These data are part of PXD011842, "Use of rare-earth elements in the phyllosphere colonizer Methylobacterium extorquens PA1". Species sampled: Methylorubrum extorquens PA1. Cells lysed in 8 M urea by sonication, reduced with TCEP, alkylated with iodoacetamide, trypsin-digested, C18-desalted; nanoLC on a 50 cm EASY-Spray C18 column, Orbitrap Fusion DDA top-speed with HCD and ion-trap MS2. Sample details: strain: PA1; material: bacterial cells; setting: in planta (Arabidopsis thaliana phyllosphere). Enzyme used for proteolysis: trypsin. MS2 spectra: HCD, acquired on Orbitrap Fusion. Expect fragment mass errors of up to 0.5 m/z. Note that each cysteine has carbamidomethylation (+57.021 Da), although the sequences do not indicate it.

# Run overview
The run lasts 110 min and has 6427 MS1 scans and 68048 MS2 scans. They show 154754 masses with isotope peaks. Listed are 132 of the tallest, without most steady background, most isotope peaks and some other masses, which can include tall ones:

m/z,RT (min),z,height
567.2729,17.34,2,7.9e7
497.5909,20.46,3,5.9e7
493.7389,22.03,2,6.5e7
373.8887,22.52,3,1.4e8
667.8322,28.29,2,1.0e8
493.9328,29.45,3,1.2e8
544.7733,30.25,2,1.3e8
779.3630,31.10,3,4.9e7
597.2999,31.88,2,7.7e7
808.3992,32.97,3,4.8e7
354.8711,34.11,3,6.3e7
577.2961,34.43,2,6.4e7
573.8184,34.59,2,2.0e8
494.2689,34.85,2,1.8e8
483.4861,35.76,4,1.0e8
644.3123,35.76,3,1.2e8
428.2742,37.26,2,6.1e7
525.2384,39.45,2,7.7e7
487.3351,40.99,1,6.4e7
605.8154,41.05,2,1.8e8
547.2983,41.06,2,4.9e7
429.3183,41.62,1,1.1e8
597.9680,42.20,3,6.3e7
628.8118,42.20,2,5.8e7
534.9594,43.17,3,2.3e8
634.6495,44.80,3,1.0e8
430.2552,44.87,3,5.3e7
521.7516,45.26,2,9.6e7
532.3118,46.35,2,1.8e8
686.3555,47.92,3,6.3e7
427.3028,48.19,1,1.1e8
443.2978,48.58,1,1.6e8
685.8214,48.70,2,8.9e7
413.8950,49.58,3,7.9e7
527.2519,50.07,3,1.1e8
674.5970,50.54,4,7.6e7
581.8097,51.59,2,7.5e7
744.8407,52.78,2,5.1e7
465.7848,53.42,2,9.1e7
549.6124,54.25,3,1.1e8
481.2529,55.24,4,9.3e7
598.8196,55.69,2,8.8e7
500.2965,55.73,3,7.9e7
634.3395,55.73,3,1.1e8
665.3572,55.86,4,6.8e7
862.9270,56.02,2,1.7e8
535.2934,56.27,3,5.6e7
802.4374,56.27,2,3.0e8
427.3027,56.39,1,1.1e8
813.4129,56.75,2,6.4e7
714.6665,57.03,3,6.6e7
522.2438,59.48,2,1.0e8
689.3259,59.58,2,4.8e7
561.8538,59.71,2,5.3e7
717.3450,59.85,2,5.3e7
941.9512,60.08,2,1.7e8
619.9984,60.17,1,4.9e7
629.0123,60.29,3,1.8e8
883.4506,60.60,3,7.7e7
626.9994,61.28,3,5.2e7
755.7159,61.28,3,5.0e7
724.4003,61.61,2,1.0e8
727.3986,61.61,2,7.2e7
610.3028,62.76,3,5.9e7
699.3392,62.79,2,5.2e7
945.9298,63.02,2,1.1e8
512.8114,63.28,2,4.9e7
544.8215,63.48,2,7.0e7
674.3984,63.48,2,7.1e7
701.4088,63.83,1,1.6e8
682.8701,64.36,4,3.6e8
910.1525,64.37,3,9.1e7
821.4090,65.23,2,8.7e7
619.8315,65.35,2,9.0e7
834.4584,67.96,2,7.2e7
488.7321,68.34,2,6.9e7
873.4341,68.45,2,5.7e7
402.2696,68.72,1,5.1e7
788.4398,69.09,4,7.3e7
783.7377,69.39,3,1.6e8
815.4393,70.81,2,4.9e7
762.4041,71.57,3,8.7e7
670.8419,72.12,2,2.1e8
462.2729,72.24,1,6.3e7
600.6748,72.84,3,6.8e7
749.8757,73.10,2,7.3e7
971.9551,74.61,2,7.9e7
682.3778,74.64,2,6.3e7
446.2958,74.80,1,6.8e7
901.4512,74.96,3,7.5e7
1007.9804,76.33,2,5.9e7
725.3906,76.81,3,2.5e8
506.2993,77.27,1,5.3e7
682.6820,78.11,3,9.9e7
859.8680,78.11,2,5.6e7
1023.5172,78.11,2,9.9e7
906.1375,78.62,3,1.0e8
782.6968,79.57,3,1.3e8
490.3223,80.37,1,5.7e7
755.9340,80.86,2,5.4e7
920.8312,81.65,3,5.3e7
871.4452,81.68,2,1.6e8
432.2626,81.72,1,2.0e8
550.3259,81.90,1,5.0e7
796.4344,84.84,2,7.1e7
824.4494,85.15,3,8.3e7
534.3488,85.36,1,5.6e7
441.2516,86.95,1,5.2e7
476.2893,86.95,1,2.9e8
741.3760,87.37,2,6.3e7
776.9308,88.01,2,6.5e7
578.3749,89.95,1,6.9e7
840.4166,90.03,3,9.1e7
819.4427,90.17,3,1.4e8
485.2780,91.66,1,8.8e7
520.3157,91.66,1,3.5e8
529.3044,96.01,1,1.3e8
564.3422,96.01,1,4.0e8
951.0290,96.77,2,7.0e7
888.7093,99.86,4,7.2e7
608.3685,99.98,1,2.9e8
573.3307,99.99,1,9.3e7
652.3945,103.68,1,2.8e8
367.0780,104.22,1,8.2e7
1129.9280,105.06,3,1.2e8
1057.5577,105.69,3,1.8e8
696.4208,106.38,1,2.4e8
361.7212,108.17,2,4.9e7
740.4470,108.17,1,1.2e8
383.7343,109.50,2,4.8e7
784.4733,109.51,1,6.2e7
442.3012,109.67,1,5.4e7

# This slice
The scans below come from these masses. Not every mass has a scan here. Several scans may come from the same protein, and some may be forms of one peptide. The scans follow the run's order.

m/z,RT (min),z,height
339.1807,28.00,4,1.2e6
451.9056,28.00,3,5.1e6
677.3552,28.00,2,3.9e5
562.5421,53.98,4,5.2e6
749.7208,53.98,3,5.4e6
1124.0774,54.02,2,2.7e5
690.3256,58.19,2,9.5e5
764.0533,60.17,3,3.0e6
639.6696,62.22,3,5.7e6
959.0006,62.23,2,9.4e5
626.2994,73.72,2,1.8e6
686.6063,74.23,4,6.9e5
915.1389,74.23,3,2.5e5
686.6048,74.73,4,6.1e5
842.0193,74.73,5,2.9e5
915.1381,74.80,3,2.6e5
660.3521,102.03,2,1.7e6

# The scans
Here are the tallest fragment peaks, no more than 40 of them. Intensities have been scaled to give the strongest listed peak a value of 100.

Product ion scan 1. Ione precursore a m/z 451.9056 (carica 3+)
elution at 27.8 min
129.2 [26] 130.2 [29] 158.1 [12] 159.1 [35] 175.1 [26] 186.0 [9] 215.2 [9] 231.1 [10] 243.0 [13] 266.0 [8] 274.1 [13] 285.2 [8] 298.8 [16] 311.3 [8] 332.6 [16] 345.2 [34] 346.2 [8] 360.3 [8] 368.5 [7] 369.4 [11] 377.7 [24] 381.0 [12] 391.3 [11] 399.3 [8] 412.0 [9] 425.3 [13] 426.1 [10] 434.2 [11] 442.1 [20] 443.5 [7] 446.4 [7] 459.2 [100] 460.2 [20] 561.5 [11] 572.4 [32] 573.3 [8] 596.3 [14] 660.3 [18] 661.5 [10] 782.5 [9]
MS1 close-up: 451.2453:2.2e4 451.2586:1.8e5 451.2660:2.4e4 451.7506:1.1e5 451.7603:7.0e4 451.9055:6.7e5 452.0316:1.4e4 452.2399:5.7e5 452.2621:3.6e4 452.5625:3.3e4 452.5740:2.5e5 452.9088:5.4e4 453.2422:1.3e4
Peak annotations: 175.1 (y1 +R); 274.1 (y2 +V); 345.2 (y3 +A); 459.2 (y4 +N); 572.4 (y5 +L); 596.3 (b5); 298.8 (b5++); 158.1 (y1-NH3); 159.1 (W immonium); 460.2 (y4 isotope); 573.3 (y5 isotope)
Candidate: SKHQDWLNAVR (0.99)
From: ATP synthase subunit alpha (atpA, A9W2R3, Methylorubrum extorquens)

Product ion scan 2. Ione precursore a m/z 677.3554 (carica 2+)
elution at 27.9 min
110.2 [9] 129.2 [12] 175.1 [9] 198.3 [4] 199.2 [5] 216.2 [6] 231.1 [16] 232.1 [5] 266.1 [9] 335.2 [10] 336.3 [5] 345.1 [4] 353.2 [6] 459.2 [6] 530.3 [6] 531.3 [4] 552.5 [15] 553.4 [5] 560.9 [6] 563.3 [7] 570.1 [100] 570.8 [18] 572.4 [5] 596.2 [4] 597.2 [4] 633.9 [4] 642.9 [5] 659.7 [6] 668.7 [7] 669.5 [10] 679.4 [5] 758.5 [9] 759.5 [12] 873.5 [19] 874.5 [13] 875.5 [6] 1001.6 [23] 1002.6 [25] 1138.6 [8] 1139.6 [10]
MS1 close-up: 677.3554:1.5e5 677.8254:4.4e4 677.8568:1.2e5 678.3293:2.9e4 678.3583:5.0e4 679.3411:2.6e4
The same neutral mass as scan 1, at another charge and at about the same time. Shared peaks include scan 1's b5, y1, y3, y4 and y5.
Peak annotations: 175.1 (y1 +R); 345.1 (y3 +AV); 459.2 (y4 +N); 572.4 (y5 +L); 758.5 (y6 +W); 873.5 (y7 +D); 1001.6 (y8 +Q); 1138.6 (y9 +H); 570.1 (y9++); 633.9 (y10++ +K); 216.2 (b2 +SK); 353.2 (b3 +H); 596.2 (b5 +QD); 560.9 (y9-H2O++); 199.2 (b2-NH3); 335.2 (b3-H2O); 110.2 (H immonium); 874.5 (y7 isotope)
Candidate: SKHQDWLNAVR (0.99)
From: ATP synthase subunit alpha (atpA, A9W2R3, Methylorubrum extorquens)

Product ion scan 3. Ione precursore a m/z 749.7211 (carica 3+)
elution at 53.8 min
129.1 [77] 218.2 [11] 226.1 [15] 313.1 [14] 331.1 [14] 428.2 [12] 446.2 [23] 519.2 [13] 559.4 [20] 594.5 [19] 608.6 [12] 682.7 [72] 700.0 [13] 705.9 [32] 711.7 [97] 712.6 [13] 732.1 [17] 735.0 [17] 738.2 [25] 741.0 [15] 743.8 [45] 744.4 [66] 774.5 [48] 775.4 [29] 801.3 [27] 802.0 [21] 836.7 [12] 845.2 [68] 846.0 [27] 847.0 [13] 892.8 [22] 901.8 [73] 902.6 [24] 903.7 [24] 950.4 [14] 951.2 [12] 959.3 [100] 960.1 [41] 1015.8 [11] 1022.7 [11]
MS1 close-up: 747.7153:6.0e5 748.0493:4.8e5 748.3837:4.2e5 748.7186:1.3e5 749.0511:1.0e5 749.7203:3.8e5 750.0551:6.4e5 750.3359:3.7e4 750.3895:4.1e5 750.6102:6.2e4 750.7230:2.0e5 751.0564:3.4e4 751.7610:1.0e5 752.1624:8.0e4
Peak annotations: 218.2 (y2 +AK); 519.2 (y5 +EAT); 774.5 (y8 +GVV); 801.3 (y16++); 845.2 (y17++ +S); 901.8 (y18++ +L); 959.3 (y19++ +D); 682.7 (y20+++ +K); 711.7 (y21+++ +S); 331.1 (b3 +DSK); 446.2 (b4 +D); 559.4 (b5 +L); 129.1 (y1-H2O); 735.0 (y15-H2O++); 313.1 (b3-H2O); 428.2 (b4-H2O); 1015.8 (y10 or b20++); 775.4 (y8 isotope)
Candidate: DSKDLSDANANTLKGVVEATAK (0.99)
From: ATP synthase subunit alpha (atpA, A9W2R3, Methylorubrum extorquens)

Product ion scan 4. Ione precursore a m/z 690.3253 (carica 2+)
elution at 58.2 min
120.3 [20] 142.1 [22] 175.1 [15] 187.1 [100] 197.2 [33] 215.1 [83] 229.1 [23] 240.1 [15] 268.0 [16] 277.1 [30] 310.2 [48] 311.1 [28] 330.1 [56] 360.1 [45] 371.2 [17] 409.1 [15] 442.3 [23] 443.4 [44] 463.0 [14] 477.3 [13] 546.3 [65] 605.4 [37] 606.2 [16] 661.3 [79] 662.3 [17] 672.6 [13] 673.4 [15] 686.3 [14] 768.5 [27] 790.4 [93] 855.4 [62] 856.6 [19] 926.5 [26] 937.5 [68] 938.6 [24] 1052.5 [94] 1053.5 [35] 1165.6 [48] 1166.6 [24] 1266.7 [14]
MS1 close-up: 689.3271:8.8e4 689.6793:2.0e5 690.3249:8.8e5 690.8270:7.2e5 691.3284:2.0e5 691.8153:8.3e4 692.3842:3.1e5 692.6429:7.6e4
Peak annotations: 175.1 (y1 +R); 360.1 (y3 +GQ); 546.3 (y5 +GE); 661.3 (y6 +D); 790.4 (y7 +E); 937.5 (y8 +F); 1052.5 (y9 +D); 1165.6 (y10 +L); 1266.7 (y11 +T); 215.1 (b2 +LT); 443.4 (b4 +LD); 197.2 (b2-H2O); 310.2 (b3-H2O); 187.1 (a2); 120.3 (F immonium); 662.3 (y6 isotope); 938.6 (y8 isotope); 1053.5 (y9 isotope); 1166.6 (y10 isotope)
Candidate: LTLDFEDGEGQR (0.99)
From: Glyoxalase/bleomycin resistance protein/dioxygenase (Mchl_2609, B7L2G4, Methylorubrum extorquens)

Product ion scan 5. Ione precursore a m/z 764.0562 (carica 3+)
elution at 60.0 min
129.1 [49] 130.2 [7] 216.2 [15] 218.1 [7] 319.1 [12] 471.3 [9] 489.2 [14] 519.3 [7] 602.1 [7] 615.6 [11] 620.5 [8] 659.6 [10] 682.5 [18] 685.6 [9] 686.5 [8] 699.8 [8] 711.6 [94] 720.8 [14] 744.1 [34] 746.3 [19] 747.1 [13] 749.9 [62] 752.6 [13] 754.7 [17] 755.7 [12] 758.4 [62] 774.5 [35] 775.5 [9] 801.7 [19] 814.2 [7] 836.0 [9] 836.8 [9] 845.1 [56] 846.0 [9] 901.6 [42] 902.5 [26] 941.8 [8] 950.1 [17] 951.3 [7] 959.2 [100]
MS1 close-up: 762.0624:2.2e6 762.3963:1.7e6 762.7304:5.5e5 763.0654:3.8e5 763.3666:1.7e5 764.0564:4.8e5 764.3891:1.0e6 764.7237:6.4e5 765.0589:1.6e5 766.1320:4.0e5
Compared with scan 3, the neutral mass is about 43.01 Da heavier. Shared peaks include scan 3's y5, y8, y16++, y17++, y18++, y19++, y20+++ and y21+++. Shifted by that mass: scan 3's b4 to 489.2, b5 to 602.1.
Peak annotations: 319.1 (y3 +TAK); 519.3 (y5 +EA); 774.5 (y8 +GVV); 744.1 (y15++); 801.7 (y16++ +D); 845.1 (y17++ +S); 901.6 (y18++ +L); 959.2 (y19++ +D); 682.5 (y20+++ +K); 711.6 (y21+++ +S); 489.2 (b4); 602.1 (b5 +L); 129.1 (y1-H2O); 836.0 (y17-H2O++); 950.1 (y19-H2O++); 471.3 (b4-H2O); 749.9 (b14-H2O++); 758.4 (precursor-H2O+++); 775.5 (y8 isotope)
Candidate: (carb)-DSKDLSDANANTLKGVVEATAK (0.55) / DSK(carb)DLSDANANTLKGVVEATAK (0.20)
From: ATP synthase subunit alpha (atpA, A9W2R3, Methylorubrum extorquens), if the peptide is right

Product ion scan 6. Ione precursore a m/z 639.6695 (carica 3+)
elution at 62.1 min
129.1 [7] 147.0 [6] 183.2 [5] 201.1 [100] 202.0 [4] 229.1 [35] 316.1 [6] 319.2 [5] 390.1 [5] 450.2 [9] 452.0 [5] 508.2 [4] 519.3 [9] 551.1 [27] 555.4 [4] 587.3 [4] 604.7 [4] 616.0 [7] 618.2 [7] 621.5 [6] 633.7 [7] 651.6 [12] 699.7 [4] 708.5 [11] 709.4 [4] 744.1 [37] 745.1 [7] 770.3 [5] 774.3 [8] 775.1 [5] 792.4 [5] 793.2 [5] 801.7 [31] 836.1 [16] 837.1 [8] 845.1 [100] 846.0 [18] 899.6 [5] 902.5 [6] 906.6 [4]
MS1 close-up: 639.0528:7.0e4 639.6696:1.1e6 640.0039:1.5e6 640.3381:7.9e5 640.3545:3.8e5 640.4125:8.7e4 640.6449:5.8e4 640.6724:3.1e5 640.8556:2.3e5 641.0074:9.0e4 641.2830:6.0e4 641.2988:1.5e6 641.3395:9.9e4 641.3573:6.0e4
Compared with scan 3, this peptide measures about 330.15 Da lighter. Shared peaks include that scan's y5, y8, y16++ and y17++. Moved by the same mass: that scan's b5 to 229.1 (b2 here).
Peak annotations: 147.0 (y1 +K); 319.2 (y3 +TA); 390.1 (y4 +A); 519.3 (y5 +E); 618.2 (y6 +V); 774.3 (y8 +GV); 651.6 (y13++); 708.5 (y14++ +N); 744.1 (y15++ +A); 801.7 (y16++ +D); 845.1 (y17++ +S); 229.1 (b2 +DL); 316.1 (b3 +S); 129.1 (y1-H2O); 792.4 (y16-H2O++); 836.1 (y17-H2O++); 201.1 (a2)
Candidate: DLSDANANTLKGVVEATAK (0.99)
From: ATP synthase subunit alpha (atpA, A9W2R3, Methylorubrum extorquens)

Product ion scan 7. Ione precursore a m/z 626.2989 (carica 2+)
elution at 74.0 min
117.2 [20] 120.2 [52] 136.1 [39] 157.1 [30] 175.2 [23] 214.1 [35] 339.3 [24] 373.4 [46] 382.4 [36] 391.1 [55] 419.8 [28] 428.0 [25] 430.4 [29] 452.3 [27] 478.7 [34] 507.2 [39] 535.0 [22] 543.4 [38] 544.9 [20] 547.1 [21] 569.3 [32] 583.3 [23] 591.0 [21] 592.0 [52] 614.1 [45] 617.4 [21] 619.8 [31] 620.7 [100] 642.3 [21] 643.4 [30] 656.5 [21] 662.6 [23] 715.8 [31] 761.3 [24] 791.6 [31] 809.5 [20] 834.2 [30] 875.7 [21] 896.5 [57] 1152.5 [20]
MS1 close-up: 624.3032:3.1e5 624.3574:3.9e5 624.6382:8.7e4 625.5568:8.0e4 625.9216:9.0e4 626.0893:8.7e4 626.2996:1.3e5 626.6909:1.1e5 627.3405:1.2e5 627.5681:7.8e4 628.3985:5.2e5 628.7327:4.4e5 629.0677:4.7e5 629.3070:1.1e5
Peak annotations: 175.2 (y1 +R); 547.1 (y3 +WW); 662.6 (y4 +D); 809.5 (y5 +F); 896.5 (y6 +S); 1152.5 (y10); 157.1 (b2 +VG); 214.1 (b3 +G); 617.4 (precursor-H2O++); 120.2 (F immonium)
Candidate: VGGAASFDWWR (0.99)
From: Glyoxalase/bleomycin resistance protein/dioxygenase (Mchl_2609, B7L2G4, Methylorubrum extorquens)

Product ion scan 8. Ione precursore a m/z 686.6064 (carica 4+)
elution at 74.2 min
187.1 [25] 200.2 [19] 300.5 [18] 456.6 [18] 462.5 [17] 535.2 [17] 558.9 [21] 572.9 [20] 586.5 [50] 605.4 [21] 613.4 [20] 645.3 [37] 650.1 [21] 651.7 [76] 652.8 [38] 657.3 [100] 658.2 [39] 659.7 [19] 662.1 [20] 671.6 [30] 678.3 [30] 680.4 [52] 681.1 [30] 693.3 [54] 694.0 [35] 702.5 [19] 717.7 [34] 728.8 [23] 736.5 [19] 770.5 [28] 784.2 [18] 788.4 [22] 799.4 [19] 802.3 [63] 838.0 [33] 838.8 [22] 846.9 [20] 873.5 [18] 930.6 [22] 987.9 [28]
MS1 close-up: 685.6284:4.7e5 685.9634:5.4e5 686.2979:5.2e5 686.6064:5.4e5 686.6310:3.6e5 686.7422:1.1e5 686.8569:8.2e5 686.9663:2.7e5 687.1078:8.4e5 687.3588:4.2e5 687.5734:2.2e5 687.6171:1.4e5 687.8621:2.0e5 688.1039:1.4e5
Peak annotations: 586.5 (y4); 657.3 (y5 +A); 770.5 (y6 +L); 651.7 (b12++); 702.5 (b13++ +T); 802.3 (b15++ +AQ); 535.2 (b15+++); 558.9 (b16+++ +A); 930.6 (b18++ +AD); 987.9 (b19++ +N); 728.8 (b14-H2O++); 658.2 (y5 isotope)
Candidate: MQLTGLHHVTAITAQAADNLAFYTR (0.90)
From: Glyoxalase/bleomycin resistance protein/dioxygenase (Mchl_2609, B7L2G4, Methylorubrum extorquens)

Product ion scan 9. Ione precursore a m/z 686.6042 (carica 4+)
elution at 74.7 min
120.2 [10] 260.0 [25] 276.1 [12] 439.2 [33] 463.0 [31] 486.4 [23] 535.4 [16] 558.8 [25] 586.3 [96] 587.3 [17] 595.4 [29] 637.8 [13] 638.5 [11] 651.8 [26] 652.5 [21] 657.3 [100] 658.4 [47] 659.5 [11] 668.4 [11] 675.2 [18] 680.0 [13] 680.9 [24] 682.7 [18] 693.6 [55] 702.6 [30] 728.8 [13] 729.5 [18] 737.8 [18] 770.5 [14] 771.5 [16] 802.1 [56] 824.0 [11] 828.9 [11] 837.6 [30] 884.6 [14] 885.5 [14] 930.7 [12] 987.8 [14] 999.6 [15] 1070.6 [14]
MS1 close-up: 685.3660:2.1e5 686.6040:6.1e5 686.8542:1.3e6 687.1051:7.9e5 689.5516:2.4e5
Same precursor as scan 8 and at about the same time. Shared peaks include scan 8's b13++, b15++, b16+++, b18++, b19++, y4, y5 and y6.
Peak annotations: 276.1 (y2 +TR); 439.2 (y3 +Y); 586.3 (y4 +F); 657.3 (y5 +A); 770.5 (y6 +L); 884.6 (y7 +N); 1070.6 (y9 +AD); 260.0 (b2 +MQ); 595.4 (b11++); 651.8 (b12++ +I); 702.6 (b13++ +T); 737.8 (b14++ +A); 802.1 (b15++ +Q); 837.6 (b16++ +A); 558.8 (b16+++); 930.7 (b18++ +AD); 987.8 (b19++ +N); 693.6 (b13-H2O++); 999.6 (y8 or b9-H2O); 120.2 (F immonium); 587.3 (y4 isotope); 658.4 (y5 isotope)
Candidate: MQLTGLHHVTAITAQAADNLAFYTR (0.99)
From: Glyoxalase/bleomycin resistance protein/dioxygenase (Mchl_2609, B7L2G4, Methylorubrum extorquens)

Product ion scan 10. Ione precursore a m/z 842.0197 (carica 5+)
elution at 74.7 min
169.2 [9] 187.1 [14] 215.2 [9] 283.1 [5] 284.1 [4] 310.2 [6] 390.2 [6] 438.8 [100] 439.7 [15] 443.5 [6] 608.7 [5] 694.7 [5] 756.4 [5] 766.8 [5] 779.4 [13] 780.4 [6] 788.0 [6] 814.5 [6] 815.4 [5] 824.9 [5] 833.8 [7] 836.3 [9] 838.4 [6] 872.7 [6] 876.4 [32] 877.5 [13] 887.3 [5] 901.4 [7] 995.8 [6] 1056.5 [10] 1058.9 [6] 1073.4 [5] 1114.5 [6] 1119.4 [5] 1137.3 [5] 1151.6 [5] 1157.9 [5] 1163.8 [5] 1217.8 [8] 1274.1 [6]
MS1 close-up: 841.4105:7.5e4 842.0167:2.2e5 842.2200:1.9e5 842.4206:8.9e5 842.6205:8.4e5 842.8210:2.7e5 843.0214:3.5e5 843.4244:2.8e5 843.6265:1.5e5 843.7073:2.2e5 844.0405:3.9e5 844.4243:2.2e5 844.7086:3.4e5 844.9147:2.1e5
Peak annotations: 779.4 (y6); 390.2 (y6++); 876.4 (y7 +P); 438.8 (y7++); 814.5 (y14++); 1073.4 (y20++); 215.2 (b2 +LT); 443.5 (b4 +LD); 310.2 (b3-H2O); 187.1 (a2); 780.4 (y6 isotope); 877.5 (y7 isotope)
Candidate: LTLDFEDGEGQRLSLVDDGGVGPAHPWQGSPVPPEHQIR (0.90)
From: Glyoxalase/bleomycin resistance protein/dioxygenase (Mchl_2609, B7L2G4, Methylorubrum extorquens)

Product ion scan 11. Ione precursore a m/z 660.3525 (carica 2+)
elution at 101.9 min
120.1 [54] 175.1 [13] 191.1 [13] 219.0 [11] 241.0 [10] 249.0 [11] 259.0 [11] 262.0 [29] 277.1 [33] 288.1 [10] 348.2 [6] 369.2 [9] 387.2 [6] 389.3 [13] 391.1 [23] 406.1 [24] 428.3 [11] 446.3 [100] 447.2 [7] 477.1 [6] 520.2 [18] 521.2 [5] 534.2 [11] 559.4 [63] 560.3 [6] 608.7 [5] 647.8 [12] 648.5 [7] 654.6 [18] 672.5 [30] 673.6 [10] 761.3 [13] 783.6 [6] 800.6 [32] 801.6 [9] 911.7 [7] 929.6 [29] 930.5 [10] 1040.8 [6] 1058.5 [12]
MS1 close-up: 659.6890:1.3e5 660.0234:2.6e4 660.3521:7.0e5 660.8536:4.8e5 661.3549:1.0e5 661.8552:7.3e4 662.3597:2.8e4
Peak annotations: 175.1 (y1 +R); 288.1 (y2 +L); 389.3 (y3 +T); 446.3 (y4 +G); 559.4 (y5 +L); 672.5 (y6 +L); 800.6 (y7 +Q); 929.6 (y8 +E); 1058.5 (y9 +E); 262.0 (b2 +(carb)-AF); 391.1 (b3 +E); 520.2 (b4 +E); 761.3 (b6 +QL); 428.3 (y4-H2O); 783.6 (y7-NH3); 120.1 (F immonium); 447.2 (y4 isotope); 521.2 (b4 isotope); 560.3 (y5 isotope); 673.6 (y6 isotope); 801.6 (y7 isotope); 930.5 (y8 isotope)
Candidate: (carb)-AFEEQLLGTLR (0.90)
From: ATP synthase subunit alpha (atpA, A9W2R3, Methylorubrum extorquens)

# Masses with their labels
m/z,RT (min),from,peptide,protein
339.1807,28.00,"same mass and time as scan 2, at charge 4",SKHQDWLNAVR,atpA
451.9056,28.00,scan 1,SKHQDWLNAVR,atpA
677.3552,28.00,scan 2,SKHQDWLNAVR,atpA
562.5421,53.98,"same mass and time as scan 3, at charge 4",DSKDLSDANANTLKGVVEATAK,atpA
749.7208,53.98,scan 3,DSKDLSDANANTLKGVVEATAK,atpA
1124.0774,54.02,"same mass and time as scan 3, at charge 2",DSKDLSDANANTLKGVVEATAK,atpA
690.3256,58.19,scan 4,LTLDFEDGEGQR,Glyoxalase/bleomycin resistance protein/dioxygenase (B7L2G4)
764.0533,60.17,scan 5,(carb)-DSKDLSDANANTLKGVVEATAK (uncertain),"atpA, if the peptide is right"
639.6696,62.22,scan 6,DLSDANANTLKGVVEATAK,atpA
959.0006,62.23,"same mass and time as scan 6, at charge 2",DLSDANANTLKGVVEATAK,atpA
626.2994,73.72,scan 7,VGGAASFDWWR,Glyoxalase/bleomycin resistance protein/dioxygenase (B7L2G4)
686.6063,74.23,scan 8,MQLTGLHHVTAITAQAADNLAFYTR,Glyoxalase/bleomycin resistance protein/dioxygenase (B7L2G4)
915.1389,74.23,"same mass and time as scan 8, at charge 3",MQLTGLHHVTAITAQAADNLAFYTR,Glyoxalase/bleomycin resistance protein/dioxygenase (B7L2G4)
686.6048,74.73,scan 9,MQLTGLHHVTAITAQAADNLAFYTR,Glyoxalase/bleomycin resistance protein/dioxygenase (B7L2G4)
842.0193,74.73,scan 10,LTLDFEDGEGQRLSLVDDGGVGPAHPWQGSPVPPEHQIR,Glyoxalase/bleomycin resistance protein/dioxygenase (B7L2G4)
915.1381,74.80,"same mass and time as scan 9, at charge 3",MQLTGLHHVTAITAQAADNLAFYTR,Glyoxalase/bleomycin resistance protein/dioxygenase (B7L2G4)
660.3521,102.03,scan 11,(carb)-AFEEQLLGTLR,atpA

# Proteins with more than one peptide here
- Scans 1, 2, 3, 6 and 11: 4 peptides of ATP synthase subunit alpha (atpA, A9W2R3, Methylorubrum extorquens). These scans cover residues 463-506 of its 509 residues. Scan 5 may belong here too.
- Scans 4, 7, 8, 9 and 10: 4 peptides of Glyoxalase/bleomycin resistance protein/dioxygenase (Mchl_2609, B7L2G4, Methylorubrum extorquens). These scans cover residues 1-25, 83-93 and 113-151 of its 310 residues.